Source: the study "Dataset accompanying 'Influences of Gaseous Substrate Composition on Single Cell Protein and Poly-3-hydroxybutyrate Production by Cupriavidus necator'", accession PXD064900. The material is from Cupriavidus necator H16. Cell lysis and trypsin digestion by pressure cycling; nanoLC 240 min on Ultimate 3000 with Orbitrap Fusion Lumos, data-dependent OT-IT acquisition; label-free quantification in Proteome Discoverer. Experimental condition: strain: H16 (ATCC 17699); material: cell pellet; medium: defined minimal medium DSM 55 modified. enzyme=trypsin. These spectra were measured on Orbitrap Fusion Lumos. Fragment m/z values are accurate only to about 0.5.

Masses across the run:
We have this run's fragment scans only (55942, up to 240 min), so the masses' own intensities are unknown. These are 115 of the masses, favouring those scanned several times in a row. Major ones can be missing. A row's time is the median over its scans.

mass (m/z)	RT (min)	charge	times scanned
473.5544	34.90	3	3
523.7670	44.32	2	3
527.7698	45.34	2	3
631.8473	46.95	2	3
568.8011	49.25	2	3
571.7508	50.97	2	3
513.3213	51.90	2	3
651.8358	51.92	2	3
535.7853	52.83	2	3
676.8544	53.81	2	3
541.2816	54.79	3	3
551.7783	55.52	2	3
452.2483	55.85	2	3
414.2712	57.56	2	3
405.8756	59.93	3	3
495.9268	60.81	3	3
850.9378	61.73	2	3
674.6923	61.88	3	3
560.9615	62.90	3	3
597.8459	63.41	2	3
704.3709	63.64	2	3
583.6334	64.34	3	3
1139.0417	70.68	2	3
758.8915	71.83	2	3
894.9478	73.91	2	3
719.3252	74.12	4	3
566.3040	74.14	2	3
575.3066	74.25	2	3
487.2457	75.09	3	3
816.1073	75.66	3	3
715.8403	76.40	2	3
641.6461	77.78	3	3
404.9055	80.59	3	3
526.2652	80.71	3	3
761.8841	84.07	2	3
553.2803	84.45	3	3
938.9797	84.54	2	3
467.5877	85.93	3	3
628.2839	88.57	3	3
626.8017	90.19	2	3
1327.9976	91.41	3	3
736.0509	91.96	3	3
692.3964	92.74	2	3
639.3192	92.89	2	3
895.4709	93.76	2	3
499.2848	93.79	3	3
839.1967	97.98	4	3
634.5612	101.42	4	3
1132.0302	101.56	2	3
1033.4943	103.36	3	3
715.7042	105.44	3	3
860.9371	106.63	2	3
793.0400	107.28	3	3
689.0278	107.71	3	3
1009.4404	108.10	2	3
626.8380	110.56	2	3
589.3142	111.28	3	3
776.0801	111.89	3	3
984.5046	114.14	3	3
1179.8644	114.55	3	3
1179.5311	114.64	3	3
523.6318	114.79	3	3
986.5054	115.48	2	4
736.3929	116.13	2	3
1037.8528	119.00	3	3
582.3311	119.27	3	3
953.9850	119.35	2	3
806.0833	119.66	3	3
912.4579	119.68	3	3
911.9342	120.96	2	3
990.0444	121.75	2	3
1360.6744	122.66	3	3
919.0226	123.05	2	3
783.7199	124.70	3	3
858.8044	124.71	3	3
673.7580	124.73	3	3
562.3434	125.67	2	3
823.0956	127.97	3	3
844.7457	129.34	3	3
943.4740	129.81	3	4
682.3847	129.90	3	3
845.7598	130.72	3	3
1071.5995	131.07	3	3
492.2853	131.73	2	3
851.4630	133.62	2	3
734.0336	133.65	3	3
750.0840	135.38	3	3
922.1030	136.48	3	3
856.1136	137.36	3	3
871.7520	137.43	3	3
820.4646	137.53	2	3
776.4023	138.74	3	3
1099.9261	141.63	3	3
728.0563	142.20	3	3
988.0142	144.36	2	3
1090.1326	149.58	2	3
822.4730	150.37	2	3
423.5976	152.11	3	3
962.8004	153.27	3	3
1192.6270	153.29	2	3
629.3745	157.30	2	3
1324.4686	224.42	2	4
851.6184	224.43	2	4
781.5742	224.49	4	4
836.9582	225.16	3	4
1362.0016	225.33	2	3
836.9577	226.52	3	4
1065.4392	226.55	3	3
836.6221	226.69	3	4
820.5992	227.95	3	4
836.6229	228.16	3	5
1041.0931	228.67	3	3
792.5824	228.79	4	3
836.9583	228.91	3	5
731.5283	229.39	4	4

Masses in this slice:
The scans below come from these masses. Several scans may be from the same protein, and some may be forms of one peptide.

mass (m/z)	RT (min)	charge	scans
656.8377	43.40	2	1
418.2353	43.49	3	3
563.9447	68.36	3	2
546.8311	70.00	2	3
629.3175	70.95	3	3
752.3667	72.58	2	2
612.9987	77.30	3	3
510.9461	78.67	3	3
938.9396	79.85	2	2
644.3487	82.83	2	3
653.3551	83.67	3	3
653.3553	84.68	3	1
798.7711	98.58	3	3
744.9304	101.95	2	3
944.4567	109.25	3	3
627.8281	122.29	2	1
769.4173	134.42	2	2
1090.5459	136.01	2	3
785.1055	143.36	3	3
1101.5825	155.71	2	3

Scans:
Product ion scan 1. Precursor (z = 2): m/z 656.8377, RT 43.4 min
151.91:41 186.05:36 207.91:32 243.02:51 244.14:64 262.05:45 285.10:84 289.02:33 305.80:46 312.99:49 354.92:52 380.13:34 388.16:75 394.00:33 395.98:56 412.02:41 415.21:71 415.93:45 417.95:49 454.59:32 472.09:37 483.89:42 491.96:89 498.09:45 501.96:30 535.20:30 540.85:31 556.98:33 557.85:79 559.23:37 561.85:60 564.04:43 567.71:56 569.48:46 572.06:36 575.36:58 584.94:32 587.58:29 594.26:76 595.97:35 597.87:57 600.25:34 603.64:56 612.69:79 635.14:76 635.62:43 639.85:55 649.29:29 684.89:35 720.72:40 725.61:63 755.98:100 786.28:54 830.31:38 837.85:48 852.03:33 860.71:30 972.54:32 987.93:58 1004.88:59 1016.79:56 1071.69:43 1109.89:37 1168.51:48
Hits: no peptide assigned

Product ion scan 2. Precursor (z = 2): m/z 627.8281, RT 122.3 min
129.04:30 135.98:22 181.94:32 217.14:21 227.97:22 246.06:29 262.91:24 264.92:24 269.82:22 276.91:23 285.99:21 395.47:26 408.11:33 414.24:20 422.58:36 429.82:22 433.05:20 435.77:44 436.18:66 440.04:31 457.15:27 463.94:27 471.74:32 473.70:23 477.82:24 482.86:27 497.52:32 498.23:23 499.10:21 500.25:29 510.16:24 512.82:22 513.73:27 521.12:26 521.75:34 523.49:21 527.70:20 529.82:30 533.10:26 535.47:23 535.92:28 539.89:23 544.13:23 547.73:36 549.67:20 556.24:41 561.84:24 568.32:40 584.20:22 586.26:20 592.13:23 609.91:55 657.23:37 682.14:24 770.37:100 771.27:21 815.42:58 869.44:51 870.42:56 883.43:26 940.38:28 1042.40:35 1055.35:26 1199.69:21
Hits:
#1 AGADGILTYFAR (0.99)
Protein: Delta-aminolevulinic acid dehydratase (hemB, Q0K650)
Explained peaks:
| m/z | ion |
|---|---|
| 129.04 | b2 |
| 135.98 | Imm-Y |
| 181.94 | b3-H2O |
| 246.06 | y2 |
| 457.15 | a6 |
| 556.24 | y4 |
| 657.23 | y5 |
| 770.37 | y6 |
| 771.27 | y6 iso1 |
| 883.43 | y7 |
| 940.38 | y8 |
| 1055.35 | y9 |

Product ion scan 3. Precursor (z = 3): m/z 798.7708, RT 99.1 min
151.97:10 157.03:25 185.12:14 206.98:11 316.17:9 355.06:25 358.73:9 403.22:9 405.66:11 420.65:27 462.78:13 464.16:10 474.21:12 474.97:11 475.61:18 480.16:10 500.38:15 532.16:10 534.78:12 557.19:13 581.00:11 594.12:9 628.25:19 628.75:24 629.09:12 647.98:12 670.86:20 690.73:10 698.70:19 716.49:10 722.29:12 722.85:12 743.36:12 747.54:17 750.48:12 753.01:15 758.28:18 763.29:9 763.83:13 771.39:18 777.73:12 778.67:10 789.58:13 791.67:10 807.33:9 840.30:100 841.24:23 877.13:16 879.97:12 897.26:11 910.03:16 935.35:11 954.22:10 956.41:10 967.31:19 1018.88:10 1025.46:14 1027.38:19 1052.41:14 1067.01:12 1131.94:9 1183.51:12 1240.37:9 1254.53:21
Hits:
#1 AISSAKLDKLIAGTGQPDNPELR (0.90)
Protein: peptidylprolyl isomerase (H16_A1514, Q0KBH5)
Explained peaks:
| m/z | ion |
|---|---|
| 157.03 | a2 or y1-H2O |
| 185.12 | b2 |
| 420.65 | y7++ |
| 628.25 | y5 |
| 743.36 | y6 |
| 840.30 | y7 |
| 841.24 | y7 iso1 |
| 1018.88 | y19++ |
| 1025.46 | y9 |
| 1027.38 | b10 |
| 1183.51 | y11 |
| 1254.53 | y12 |

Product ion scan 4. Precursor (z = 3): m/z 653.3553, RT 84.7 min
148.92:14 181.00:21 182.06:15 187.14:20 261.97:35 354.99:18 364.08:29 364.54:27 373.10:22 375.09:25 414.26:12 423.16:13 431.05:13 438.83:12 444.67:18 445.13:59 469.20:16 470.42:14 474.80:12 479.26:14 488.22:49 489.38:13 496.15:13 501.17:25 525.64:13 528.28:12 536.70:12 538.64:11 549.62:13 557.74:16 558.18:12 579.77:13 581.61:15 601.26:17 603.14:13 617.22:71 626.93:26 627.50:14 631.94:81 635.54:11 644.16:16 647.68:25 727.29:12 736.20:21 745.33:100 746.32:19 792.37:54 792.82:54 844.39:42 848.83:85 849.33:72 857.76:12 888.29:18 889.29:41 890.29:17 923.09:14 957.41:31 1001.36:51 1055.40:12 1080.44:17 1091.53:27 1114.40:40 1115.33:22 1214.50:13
Hits:
#1 NM[+15.9949]LIDRELLVQEANKR (0.99)
Protein: peptidylprolyl isomerase (H16_A1514, Q0KBH5)
Explained peaks:
| m/z | ion |
|---|---|
| 261.97 | b2 |
| 373.10 | y6++ |
| 375.09 | b3 |
| 445.13 | b7++ |
| 479.26 | y8++ |
| 488.22 | y4 |
| 489.38 | y4 iso1 |
| 501.17 | b8++ |
| 557.74 | b9++ |
| 603.14 | b5 |
| 617.22 | y5 |
| 736.20 | y12++ or b12++ |
| 745.33 | y6 |
| 746.32 | y6 iso1 |
| 792.37 | y13++ |
| 844.39 | y7 |
| 848.83 | y14++ |
| 888.29 | b7 |
| 957.41 | y8 |
| 1001.36 | b8 |
| 1114.40 | b9 |
| 1115.33 | b9 iso1 |

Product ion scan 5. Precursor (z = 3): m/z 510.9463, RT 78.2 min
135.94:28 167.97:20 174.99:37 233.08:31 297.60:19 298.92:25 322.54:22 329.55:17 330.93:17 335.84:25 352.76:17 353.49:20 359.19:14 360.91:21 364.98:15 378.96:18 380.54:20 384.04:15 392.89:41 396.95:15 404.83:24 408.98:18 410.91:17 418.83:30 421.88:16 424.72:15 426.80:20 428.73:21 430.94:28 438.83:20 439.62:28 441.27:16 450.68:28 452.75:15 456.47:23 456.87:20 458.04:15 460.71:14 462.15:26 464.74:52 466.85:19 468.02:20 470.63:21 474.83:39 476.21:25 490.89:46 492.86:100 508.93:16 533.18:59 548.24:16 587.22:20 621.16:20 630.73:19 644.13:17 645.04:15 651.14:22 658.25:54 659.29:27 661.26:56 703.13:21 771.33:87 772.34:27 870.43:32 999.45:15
Hits:
#1 SRETLALVQAASER (0.99)
Protein: Arsenate reductase (arsC2, Q0K5S8)
Explained peaks:
| m/z | ion |
|---|---|
| 174.99 | y1 |
| 380.54 | y7++ |
| 426.80 | b8-H2O++ |
| 462.15 | y4 |
| 490.89 | b9-H2O++ |
| 533.18 | y5 |
| 587.22 | b5 |
| 644.13 | y12++ or y6-NH3 |
| 658.25 | b6 |
| 659.29 | b6 iso1 |
| 661.26 | y6 |
| 771.33 | b7 |
| 772.34 | b7 iso1 |
| 870.43 | b8 |

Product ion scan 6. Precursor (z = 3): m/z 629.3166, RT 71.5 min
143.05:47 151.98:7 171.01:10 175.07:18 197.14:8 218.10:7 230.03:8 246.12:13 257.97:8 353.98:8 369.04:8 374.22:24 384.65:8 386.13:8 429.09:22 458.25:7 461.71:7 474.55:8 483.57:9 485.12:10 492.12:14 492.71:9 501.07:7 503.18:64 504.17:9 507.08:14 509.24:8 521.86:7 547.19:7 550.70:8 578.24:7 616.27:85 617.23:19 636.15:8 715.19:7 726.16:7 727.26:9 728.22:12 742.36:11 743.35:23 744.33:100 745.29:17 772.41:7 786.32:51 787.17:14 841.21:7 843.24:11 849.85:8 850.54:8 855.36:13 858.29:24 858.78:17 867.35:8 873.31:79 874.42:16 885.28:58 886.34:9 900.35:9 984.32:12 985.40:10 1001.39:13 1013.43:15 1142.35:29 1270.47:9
Hits:
#1 GLTQRDDVQEQLEQAR (0.99)
Protein: peptidylprolyl isomerase (H16_A1514, Q0KBH5)
Explained peaks:
| m/z | ion |
|---|---|
| 143.05 | a2 |
| 171.01 | b2 |
| 175.07 | y1 |
| 246.12 | y2 |
| 374.22 | y3 |
| 485.12 | y4-H2O |
| 501.07 | y8++ |
| 503.18 | y4 |
| 504.17 | y4 iso1 |
| 507.08 | b9++ |
| 550.70 | y9++ |
| 616.27 | y5 |
| 617.23 | y5 iso1 |
| 727.26 | y6-NH3 |
| 744.33 | y6 |
| 745.29 | y6 iso1 |
| 786.32 | b7 |
| 787.17 | b7 iso1 |
| 855.36 | y7-H2O |
| 858.29 | y14++ |
| 867.35 | b8-H2O |
| 873.31 | y7 |
| 874.42 | y7 iso1 |
| 885.28 | b8 |
| 886.34 | b8 iso1 |
| 1001.39 | y8 |
| 1013.43 | b9 |
| 1142.35 | b10 |
| 1270.47 | b11 |

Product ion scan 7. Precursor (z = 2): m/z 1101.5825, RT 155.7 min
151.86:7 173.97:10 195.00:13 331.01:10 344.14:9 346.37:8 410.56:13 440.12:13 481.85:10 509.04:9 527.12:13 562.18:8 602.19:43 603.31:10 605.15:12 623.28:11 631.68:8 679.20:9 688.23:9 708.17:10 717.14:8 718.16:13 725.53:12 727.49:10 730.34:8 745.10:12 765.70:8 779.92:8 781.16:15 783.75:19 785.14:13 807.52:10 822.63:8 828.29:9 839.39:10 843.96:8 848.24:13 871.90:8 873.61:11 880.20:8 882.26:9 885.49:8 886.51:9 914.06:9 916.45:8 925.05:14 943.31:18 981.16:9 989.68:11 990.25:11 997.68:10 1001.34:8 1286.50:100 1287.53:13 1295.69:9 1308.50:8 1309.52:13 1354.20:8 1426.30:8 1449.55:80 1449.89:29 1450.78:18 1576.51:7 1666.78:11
Hits:
#1 LSPDNLIYPVFILDGQNQR (0.90)
Protein: Delta-aminolevulinic acid dehydratase (hemB, Q0K650)
Explained peaks:
| m/z | ion |
|---|---|
| 509.04 | b5-H2O |
| 527.12 | b5 |
| 602.19 | y5 |
| 603.31 | y5 iso1 |
| 623.28 | b6-NH3 |
| 717.14 | y6 |
| 886.51 | y15-H2O++ |
| 916.45 | b8 |
| 943.31 | y8 |
| 1001.34 | y17++ |
| 1286.50 | y11 |
| 1287.53 | y11 iso1 |
| 1449.55 | y12 |

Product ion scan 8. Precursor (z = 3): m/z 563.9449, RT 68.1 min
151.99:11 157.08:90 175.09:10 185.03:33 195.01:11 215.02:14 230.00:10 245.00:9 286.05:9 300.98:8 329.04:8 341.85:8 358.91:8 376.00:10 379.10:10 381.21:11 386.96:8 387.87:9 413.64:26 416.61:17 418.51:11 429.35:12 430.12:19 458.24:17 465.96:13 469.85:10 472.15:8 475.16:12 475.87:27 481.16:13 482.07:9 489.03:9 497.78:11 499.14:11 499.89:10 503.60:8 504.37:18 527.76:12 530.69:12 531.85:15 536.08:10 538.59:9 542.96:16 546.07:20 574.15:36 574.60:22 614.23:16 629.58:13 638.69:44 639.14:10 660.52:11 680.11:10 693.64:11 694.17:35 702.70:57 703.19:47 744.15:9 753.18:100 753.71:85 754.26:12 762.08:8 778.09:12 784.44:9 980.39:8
Hits:
#1 AITQEADEAFRPGER (0.99)
Protein: Outer membrane lipoprotein (H16_A3177, Q0K6W9)
Explained peaks:
| m/z | ion |
|---|---|
| 157.08 | a2 |
| 175.09 | y1 |
| 185.03 | b2 |
| 286.05 | b3 |
| 381.21 | y6++ |
| 416.61 | y7++ |
| 430.12 | b8++ |
| 458.24 | y4 |
| 481.16 | y8++ |
| 538.59 | y9++ or b10++ |
| 574.15 | y10++ |
| 614.23 | y5 or b6 |
| 638.69 | y11++ |
| 694.17 | b13++ |
| 702.70 | y12++ |
| 753.18 | y13++ |

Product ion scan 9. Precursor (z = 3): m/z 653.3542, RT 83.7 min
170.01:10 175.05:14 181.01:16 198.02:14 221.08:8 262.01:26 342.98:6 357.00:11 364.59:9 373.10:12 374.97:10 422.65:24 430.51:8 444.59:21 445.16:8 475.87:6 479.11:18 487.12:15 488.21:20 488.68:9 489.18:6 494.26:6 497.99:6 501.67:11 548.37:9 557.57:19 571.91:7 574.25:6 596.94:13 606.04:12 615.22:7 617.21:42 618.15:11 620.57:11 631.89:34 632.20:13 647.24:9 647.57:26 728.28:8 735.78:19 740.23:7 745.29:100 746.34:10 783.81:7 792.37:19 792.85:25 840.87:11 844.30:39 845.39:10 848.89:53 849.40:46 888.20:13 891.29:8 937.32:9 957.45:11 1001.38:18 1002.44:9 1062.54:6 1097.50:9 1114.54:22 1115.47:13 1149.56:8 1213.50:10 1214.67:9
Same precursor as scan 4. Shared peaks include scan 4's y5, y6, y6++, y7, y8, y8++, y13++ and y14++.
Hits:
#1 NM[+15.9949]LIDRELLVQEANKR (0.99)
Protein: peptidylprolyl isomerase (H16_A1514, Q0KBH5)
Explained peaks:
| m/z | ion |
|---|---|
| 175.05 | y1 |
| 262.01 | b2 |
| 357.00 | b3-H2O |
| 373.10 | y6++ |
| 374.97 | b3 |
| 422.65 | y7++ |
| 444.59 | b7++ |
| 479.11 | y8++ |
| 488.21 | y4 or b4 |
| 501.67 | b8++ |
| 557.57 | b9++ |
| 615.22 | y15+++ |
| 617.21 | y5 |
| 618.15 | y5 iso1 |
| 647.57 | parent-H2O+++ |
| 728.28 | y6-NH3 |
| 735.78 | y12++ or b12++ |
| 745.29 | y6 |
| 746.34 | y6 iso1 |
| 792.85 | y13++ |
| 844.30 | y7 |
| 845.39 | y7 iso1 |
| 848.89 | y14++ |
| 888.20 | b7 |
| 957.45 | y8 |
| 1001.38 | b8 |
| 1002.44 | b8 iso1 |
| 1097.50 | b9-NH3 |
| 1114.54 | b9 |
| 1115.47 | b9 iso1 |
| 1213.50 | b10 |
| 1214.67 | b10 iso1 |

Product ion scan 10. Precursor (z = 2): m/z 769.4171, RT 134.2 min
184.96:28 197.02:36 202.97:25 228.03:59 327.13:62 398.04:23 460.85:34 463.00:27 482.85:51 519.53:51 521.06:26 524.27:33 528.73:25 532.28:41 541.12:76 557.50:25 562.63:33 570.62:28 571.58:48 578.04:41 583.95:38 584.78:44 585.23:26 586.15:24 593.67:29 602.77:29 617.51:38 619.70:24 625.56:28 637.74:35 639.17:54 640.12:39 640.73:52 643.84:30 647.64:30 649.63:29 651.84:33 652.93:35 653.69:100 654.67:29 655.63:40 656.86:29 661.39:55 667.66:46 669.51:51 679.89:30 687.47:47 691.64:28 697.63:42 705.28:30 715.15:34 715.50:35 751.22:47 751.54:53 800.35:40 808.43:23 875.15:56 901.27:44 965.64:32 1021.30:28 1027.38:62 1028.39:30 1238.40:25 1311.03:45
Hits:
#1 LNVLAGAVFEDYVK (0.99)
Protein: peptidylprolyl isomerase (H16_A1514, Q0KBH5)
Explained peaks:
| m/z | ion |
|---|---|
| 228.03 | b2 |
| 327.13 | b3 |
| 524.27 | y4 |
| 639.17 | b7 |
| 800.35 | y6 |
| 1027.38 | y9 |
| 1028.39 | y9 iso1 |

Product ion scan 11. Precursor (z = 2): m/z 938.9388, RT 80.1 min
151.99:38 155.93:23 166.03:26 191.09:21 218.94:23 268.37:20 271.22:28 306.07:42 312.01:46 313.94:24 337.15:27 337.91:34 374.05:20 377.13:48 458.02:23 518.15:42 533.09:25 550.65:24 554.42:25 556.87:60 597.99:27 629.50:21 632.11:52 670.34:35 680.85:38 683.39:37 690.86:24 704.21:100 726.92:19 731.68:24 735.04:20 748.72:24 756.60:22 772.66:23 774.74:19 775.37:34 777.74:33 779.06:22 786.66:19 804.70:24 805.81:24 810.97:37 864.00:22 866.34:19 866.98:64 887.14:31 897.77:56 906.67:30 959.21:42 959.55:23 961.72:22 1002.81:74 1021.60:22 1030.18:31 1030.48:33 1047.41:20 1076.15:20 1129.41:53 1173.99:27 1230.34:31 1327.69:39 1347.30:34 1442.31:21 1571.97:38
Hits:
#1 M[+15.9949]ASEDPTVAAIAGESAANR (0.99)
Protein: Bifunctional chorismate mutase/prephenate dehydratase (pheA, Q0KDI2)
Explained peaks:
| m/z | ion |
|---|---|
| 191.09 | a2 |
| 218.94 | b2 |
| 271.22 | y2-H2O |
| 306.07 | b3 |
| 518.15 | y5 |
| 704.21 | y7 |
| 775.37 | y8 |
| 786.66 | y16++ |
| 959.21 | y10 |
| 1030.48 | y11 |
| 1129.41 | y12 |
| 1230.34 | b13 or y13 |
| 1327.69 | y14 |
| 1571.97 | y16 |

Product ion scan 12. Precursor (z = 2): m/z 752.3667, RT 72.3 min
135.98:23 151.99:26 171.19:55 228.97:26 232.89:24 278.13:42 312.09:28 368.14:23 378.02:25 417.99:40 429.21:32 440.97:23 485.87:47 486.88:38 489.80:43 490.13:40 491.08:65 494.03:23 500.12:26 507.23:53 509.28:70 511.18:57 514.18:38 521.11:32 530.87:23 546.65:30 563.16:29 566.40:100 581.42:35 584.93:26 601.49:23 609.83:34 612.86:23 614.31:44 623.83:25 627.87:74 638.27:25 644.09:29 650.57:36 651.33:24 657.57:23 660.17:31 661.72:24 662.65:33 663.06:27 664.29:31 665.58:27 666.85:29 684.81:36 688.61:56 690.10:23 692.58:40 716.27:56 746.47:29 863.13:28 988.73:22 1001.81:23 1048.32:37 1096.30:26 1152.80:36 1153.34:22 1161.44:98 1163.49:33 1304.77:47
Hits:
#1 TVAAIGGAM[+15.9949]YSQYR (0.90)
Protein: NADH oxidase (H16_B0332, Q0K4E2)
Explained peaks:
| m/z | ion |
|---|---|
| 135.98 | Imm-Y |
| 581.42 | y10++ |
| 716.27 | y5 |
| 863.13 | y6 |
| 1048.32 | y9 |
| 1161.44 | y10 |

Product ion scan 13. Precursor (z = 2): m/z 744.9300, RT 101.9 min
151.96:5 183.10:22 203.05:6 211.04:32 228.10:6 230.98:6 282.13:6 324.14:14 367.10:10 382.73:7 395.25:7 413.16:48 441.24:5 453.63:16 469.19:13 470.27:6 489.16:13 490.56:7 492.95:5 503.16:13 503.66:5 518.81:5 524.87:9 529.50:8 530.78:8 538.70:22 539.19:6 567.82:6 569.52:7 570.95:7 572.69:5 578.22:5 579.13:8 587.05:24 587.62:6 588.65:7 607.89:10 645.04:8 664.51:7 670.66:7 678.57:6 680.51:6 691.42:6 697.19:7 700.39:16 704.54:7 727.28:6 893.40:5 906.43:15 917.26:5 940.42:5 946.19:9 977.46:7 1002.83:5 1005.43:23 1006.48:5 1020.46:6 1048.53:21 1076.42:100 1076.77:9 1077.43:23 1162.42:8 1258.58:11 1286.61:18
Hits:
#1 AAIGRPPENVAPLLA (0.99)
Protein: Arsenate reductase (arsC2, Q0K5S8)
Explained peaks:
| m/z | ion |
|---|---|
| 203.05 | y2 |
| 228.10 | a3 |
| 395.25 | y4-H2O |
| 413.16 | y4 |
| 441.24 | a5 |
| 453.63 | b9++ |
| 469.19 | b5 |
| 503.16 | b10++ |
| 538.70 | b11++ |
| 588.65 | y11++ |
| 697.19 | y7 |
| 700.39 | b14++ or y14-H2O++ |
| 906.43 | b9 |
| 977.46 | a10 |
| 1005.43 | b10 |
| 1006.48 | b10 iso1 |
| 1020.46 | y10 |
| 1048.53 | a11 |
| 1076.42 | b11 |
| 1258.58 | a13 |
| 1286.61 | b13 |

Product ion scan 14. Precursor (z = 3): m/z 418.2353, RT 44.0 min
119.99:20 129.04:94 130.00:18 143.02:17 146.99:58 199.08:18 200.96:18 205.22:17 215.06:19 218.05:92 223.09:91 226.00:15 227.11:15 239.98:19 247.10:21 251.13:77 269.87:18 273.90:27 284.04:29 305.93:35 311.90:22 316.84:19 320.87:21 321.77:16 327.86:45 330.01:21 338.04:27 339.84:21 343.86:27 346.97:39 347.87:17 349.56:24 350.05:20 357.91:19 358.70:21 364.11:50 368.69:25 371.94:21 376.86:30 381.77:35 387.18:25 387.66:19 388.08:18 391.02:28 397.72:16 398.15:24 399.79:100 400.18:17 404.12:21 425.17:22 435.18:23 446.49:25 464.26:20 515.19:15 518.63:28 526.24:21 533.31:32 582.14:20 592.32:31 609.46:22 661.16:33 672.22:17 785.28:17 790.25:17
Hits:
#1 HILVEKEADAK (0.99)
Protein: peptidylprolyl isomerase (H16_A1514, Q0KBH5)
Explained peaks:
| m/z | ion |
|---|---|
| 129.04 | y1-H2O |
| 146.99 | y1 |
| 218.05 | y2 |
| 223.09 | a2 |
| 251.13 | b2 |
| 364.11 | b3 |
| 404.12 | y4 |
| 425.17 | b7++ |
| 533.31 | y5 |
| 592.32 | b5 |
| 661.16 | y6 |
| 790.25 | y7 |

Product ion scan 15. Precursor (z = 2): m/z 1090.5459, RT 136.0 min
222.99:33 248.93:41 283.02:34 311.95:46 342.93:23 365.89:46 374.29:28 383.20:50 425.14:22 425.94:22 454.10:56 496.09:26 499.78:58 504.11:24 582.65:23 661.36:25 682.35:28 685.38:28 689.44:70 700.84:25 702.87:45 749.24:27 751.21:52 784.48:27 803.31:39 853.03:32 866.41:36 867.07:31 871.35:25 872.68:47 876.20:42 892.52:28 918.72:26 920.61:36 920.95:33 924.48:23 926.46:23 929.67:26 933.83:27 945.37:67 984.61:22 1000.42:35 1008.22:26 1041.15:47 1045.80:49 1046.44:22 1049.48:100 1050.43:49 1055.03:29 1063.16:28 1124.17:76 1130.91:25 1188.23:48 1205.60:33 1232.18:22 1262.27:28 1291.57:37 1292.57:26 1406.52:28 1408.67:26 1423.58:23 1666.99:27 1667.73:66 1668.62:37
Hits:
#1 ANGGTIFLDEIGDTSPAFQVK (0.90)
Protein: Hydrogenase transcriptional regulatory protein HoxA (hoxA, P29267)
Explained peaks:
| m/z | ion |
|---|---|
| 283.02 | b4-NH3 |
| 374.29 | y3 |
| 383.20 | b5-H2O |
| 496.09 | b6-H2O |
| 504.11 | y4-NH3 |
| 661.36 | b7 |
| 689.44 | y6 |
| 871.35 | b9-H2O |
| 1000.42 | b10-H2O |
| 1049.48 | y10 |
| 1050.43 | y10 iso1 |
| 1055.03 | y20++ |
| 1291.57 | y12 |
| 1292.57 | y12 iso1 |
| 1406.52 | y13 |
| 1666.99 | y15 |

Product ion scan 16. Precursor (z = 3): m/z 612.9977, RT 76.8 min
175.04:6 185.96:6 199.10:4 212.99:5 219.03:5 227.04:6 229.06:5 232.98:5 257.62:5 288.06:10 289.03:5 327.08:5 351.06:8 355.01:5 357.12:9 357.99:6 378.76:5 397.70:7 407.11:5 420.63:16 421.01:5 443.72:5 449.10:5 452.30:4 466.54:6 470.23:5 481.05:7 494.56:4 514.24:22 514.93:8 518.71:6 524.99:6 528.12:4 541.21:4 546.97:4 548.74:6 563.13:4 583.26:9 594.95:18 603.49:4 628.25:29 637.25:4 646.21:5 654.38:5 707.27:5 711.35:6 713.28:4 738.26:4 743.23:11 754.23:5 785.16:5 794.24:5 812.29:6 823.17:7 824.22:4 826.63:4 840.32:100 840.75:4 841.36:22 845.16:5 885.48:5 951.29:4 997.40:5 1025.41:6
Compared with scan 3, this peptide measures about 557.32 Da lighter. Recurring here: scan 3's y5, y6, y7, y7++ and y9. Shifted by that mass: scan 3's b10 to 470.23 (b4 here).
Hits:
#1 LDKLIAGTGQPDNPELR (0.99)
Protein: peptidylprolyl isomerase (H16_A1514, Q0KBH5)
Explained peaks:
| m/z | ion |
|---|---|
| 175.04 | y1 |
| 229.06 | b2 |
| 288.06 | y2 |
| 357.12 | b3 |
| 420.63 | y7++ |
| 470.23 | b4 |
| 514.24 | y4 |
| 583.26 | b5 |
| 628.25 | y5 |
| 654.38 | b6 |
| 711.35 | b7 |
| 743.23 | y6 |
| 840.32 | y7 |
| 997.40 | b10 |
| 1025.41 | y9 |

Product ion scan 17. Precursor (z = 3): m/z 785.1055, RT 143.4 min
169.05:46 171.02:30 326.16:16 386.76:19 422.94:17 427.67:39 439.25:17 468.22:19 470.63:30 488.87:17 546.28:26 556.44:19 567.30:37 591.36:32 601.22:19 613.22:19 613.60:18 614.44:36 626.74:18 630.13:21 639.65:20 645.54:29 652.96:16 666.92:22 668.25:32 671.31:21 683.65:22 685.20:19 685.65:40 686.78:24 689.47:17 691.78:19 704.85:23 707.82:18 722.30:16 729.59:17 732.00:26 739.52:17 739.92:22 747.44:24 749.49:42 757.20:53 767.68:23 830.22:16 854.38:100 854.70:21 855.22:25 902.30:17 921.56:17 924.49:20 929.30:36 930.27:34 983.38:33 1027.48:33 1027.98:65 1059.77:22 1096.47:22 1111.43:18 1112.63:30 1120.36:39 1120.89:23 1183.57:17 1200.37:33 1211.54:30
Hits:
#1 LGEPVEIVEYLKEPPSLATLR (0.90)
Protein: Arsenate reductase (arsC2, Q0K5S8)
Explained peaks:
| m/z | ion |
|---|---|
| 171.02 | b2 |
| 427.67 | y8++ |
| 556.44 | y10++ or b10-H2O++ |
| 685.65 | b12++ or y18+++ |
| 747.44 | y20+++ |
| 757.20 | y7 |
| 854.38 | y8 |
| 929.30 | y16++ |
| 983.38 | y9 |
| 1027.98 | y18++ |
| 1120.36 | y20++ |

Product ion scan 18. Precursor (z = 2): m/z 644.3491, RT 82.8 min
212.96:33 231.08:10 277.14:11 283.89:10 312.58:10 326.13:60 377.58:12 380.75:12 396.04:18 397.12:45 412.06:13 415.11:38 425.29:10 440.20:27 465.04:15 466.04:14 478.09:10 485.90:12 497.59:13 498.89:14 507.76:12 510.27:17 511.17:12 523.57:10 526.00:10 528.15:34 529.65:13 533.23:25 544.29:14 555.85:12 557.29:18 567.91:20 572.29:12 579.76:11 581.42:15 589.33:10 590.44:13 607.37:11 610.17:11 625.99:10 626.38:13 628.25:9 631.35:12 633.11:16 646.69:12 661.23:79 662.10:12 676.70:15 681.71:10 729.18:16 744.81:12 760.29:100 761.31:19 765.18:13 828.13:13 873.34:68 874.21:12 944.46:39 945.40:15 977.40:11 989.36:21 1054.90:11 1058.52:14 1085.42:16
Compared with scan 5, this peptide measures about 243.13 Da lighter. The peaks in common include scan 5's y5, y6 and y7++. Moved by the same mass: scan 5's b6 to 415.11 (b4 here), b7 to 528.15 (b5 here).
Hits:
#1 ETLALVQAASER (0.99)
Protein: Arsenate reductase (arsC2, Q0K5S8)
Explained peaks:
| m/z | ion |
|---|---|
| 212.96 | b2-H2O |
| 231.08 | b2 |
| 326.13 | b3-H2O |
| 380.75 | y7++ |
| 397.12 | b4-H2O |
| 415.11 | b4 |
| 510.27 | b5-H2O |
| 528.15 | b5 |
| 533.23 | y5 |
| 579.76 | y11++ |
| 661.23 | y6 |
| 662.10 | y6 iso1 |
| 760.29 | y7 |
| 761.31 | y7 iso1 |
| 873.34 | y8 |
| 874.21 | y8 iso1 |
| 944.46 | y9 |
| 945.40 | y9 iso1 |

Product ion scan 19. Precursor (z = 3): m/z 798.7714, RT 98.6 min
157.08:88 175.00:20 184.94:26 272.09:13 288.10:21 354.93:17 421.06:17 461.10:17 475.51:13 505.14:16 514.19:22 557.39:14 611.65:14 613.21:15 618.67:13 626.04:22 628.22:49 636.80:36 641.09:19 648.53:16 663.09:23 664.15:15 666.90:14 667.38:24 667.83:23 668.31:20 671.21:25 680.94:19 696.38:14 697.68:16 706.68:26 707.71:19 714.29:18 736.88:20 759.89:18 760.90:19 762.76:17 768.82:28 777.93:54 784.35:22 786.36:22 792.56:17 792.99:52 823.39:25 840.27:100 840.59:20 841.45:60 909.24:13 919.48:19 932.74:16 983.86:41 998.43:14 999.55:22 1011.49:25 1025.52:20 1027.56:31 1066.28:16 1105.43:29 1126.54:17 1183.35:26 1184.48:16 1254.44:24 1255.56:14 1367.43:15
The same precursor as scan 3. Recurring here: that scan's b2, b10, y5, y7, y11 and y12.
Hits:
#1 AISSAKLDKLIAGTGQPDNPELR (0.99)
Protein: peptidylprolyl isomerase (H16_A1514, Q0KBH5)
Explained peaks:
| m/z | ion |
|---|---|
| 157.08 | a2 |
| 175.00 | y1 |
| 184.94 | b2 |
| 272.09 | b3 |
| 288.10 | y2 |
| 514.19 | y4 |
| 618.67 | y12-H2O++ |
| 628.22 | y5 |
| 671.21 | b7 |
| 714.29 | b15++ |
| 768.82 | b16-H2O++ |
| 777.93 | b16++ |
| 786.36 | b8 |
| 792.99 | parent-H2O+++ |
| 840.27 | y7 |
| 1027.56 | b10 |
| 1105.43 | y21++ |
| 1126.54 | y10 |
| 1183.35 | y11 |
| 1184.48 | y11 iso1 |
| 1254.44 | y12 |
| 1255.56 | y12 iso1 |
| 1367.43 | y13 |

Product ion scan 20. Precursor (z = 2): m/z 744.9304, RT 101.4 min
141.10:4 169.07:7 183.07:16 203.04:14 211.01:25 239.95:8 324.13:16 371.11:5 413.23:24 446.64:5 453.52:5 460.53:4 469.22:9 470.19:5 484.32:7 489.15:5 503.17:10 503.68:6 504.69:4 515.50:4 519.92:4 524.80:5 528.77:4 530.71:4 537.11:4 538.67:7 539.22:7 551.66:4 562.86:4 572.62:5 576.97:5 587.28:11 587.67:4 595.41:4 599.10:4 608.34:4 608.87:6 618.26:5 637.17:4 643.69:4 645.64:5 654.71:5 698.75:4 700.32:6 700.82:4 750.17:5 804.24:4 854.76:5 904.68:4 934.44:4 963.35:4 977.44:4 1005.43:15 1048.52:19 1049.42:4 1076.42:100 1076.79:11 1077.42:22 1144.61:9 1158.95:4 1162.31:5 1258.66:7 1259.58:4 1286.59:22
Same precursor as scan 13. Shared peaks include scan 13's b5, b10, b10++, b11, b13, y2 and y4.
Hits:
#1 AAIGRPPENVAPLLA (0.99)
Protein: Arsenate reductase (arsC2, Q0K5S8)
Explained peaks:
| m/z | ion |
|---|---|
| 203.04 | y2 |
| 413.23 | y4 |
| 469.22 | b5 |
| 484.32 | y5 |
| 503.17 | b10++ |
| 587.28 | b12++ |
| 977.44 | a10 |
| 1005.43 | b10 |
| 1048.52 | a11 |
| 1076.42 | b11 |
| 1258.66 | a13 |
| 1286.59 | b13 |

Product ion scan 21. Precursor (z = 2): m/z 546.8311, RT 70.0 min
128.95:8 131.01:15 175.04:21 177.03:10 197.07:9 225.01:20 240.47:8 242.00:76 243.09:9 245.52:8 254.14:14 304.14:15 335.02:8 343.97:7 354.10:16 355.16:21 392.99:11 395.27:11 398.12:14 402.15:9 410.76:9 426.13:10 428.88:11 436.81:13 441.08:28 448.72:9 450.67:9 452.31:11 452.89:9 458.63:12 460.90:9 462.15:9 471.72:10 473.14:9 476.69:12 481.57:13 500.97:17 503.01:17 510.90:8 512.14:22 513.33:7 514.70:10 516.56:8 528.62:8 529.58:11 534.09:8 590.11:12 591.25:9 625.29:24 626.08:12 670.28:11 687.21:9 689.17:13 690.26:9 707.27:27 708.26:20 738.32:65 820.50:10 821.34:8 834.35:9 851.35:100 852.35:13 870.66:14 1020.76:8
Hits:
#1 LQIILAHER (0.99)
Protein: Cell division topological specificity factor (minE, Q0KFI5)
Explained peaks:
| m/z | ion |
|---|---|
| 175.04 | y1 |
| 225.01 | b2-NH3 |
| 242.00 | b2 |
| 304.14 | y2 |
| 355.16 | b3 |
| 426.13 | y7++ |
| 441.08 | y3 |
| 512.14 | y4 |
| 513.33 | y4 iso1 |
| 625.29 | y5 |
| 738.32 | y6 |
| 834.35 | y7-NH3 |
| 851.35 | y7 |
| 852.35 | y7 iso1 |

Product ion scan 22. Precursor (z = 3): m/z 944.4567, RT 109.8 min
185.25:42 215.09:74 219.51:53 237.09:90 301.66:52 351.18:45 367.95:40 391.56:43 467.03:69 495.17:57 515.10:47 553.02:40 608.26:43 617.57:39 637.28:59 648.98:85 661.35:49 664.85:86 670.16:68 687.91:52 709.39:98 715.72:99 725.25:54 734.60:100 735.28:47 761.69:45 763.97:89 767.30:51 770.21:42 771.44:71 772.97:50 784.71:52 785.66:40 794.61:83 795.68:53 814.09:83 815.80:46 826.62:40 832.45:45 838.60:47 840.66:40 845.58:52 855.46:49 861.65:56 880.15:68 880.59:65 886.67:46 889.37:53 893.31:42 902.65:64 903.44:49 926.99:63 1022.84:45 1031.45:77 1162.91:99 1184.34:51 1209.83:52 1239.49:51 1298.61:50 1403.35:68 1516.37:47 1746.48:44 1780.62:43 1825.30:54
Hits:
#1 LDASM[+15.9949]PVGNEGAGVVVDAGSSPAAQALM[+15.9949]GK (0.60)
Protein: NADH oxidase (H16_B0332, Q0K4E2), if the peptide is right
Explained peaks:
| m/z | ion |
|---|---|
| 351.18 | y3 |
| 367.95 | y7++ |
| 734.60 | y7 |
| 902.65 | y9 |
| 1022.84 | y22++ |

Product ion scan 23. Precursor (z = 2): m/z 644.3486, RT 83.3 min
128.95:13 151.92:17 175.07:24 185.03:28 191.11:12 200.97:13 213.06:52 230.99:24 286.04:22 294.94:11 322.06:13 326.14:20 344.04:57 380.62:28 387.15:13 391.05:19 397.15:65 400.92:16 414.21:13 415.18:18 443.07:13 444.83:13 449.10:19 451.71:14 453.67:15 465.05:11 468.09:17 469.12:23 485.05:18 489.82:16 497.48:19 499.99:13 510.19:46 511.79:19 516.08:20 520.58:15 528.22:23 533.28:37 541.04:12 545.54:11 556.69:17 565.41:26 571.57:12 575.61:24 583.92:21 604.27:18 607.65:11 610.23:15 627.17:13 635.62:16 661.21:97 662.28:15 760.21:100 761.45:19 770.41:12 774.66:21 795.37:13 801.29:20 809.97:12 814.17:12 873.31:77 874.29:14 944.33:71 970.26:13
The same precursor as scan 18. Recurring here: that scan's b4, b5, y5, y6, y7, y7++, y8 and y9.
Hits:
#1 ETLALVQAASER (0.99)
Protein: Arsenate reductase (arsC2, Q0K5S8)
Explained peaks:
| m/z | ion |
|---|---|
| 175.07 | y1 |
| 213.06 | b2-H2O |
| 230.99 | b2 |
| 286.04 | y2-H2O |
| 326.14 | b3-H2O |
| 344.04 | b3 |
| 380.62 | y7++ |
| 387.15 | a4 |
| 391.05 | y3 |
| 397.15 | b4-H2O |
| 415.18 | b4 |
| 510.19 | b5-H2O |
| 528.22 | b5 |
| 533.28 | y5 |
| 627.17 | b6 |
| 661.21 | y6 |
| 662.28 | y6 iso1 |
| 760.21 | y7 |
| 873.31 | y8 |
| 874.29 | y8 iso1 |
| 944.33 | y9 |

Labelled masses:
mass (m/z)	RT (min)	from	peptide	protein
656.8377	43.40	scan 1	unknown	-
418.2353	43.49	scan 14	HILVEKEADAK	peptidylprolyl isomerase (Q0KBH5)
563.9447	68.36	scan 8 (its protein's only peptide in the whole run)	AITQEADEAFRPGER	Outer membrane lipoprotein (Q0K6W9) (rests on one peptide)
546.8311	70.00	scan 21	LQIILAHER	minE
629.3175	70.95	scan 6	GLTQRDDVQEQLEQAR	peptidylprolyl isomerase (Q0KBH5)
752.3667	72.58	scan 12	TVAAIGGAM[+15.9949]YSQYR	NADH oxidase (Q0K4E2)
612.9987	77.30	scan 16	LDKLIAGTGQPDNPELR	peptidylprolyl isomerase (Q0KBH5)
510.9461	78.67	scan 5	SRETLALVQAASER	arsC2
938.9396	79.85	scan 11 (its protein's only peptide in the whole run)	M[+15.9949]ASEDPTVAAIAGESAANR	pheA (rests on one peptide)
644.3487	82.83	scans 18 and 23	ETLALVQAASER	arsC2
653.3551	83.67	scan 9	NM[+15.9949]LIDRELLVQEANKR	peptidylprolyl isomerase (Q0KBH5)
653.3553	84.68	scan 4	NM[+15.9949]LIDRELLVQEANKR	peptidylprolyl isomerase (Q0KBH5)
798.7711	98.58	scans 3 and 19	AISSAKLDKLIAGTGQPDNPELR	peptidylprolyl isomerase (Q0KBH5)
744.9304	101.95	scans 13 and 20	AAIGRPPENVAPLLA	arsC2
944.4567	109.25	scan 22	LDASM[+15.9949]PVGNEGAGVVVDAGSSPAAQALM[+15.9949]GK (uncertain)	NADH oxidase (Q0K4E2), if the peptide is right
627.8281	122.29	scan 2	AGADGILTYFAR	hemB
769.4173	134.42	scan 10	LNVLAGAVFEDYVK	peptidylprolyl isomerase (Q0KBH5)
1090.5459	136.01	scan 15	ANGGTIFLDEIGDTSPAFQVK	hoxA
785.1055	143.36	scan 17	LGEPVEIVEYLKEPPSLATLR	arsC2
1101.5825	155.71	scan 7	LSPDNLIYPVFILDGQNQR	hemB

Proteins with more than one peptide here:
- Scans 2 and 7: 2 peptides of Delta-aminolevulinic acid dehydratase (hemB, Q0K650). These scans cover residues 27-45 and 311-322 of its 330 residues.
- Scans 3, 4, 6, 9, 10, 14, 16 and 19: 6 peptides of peptidylprolyl isomerase (H16_A1514, Q0KBH5). These scans cover residues 33-55, 60-105 and 135-145 of its 264 residues.
- Scans 5, 13, 17, 18, 20 and 23: 4 peptides of Arsenate reductase (arsC2, Q0K5S8). These scans cover residues 13-47 and 105-119 of its 119 residues.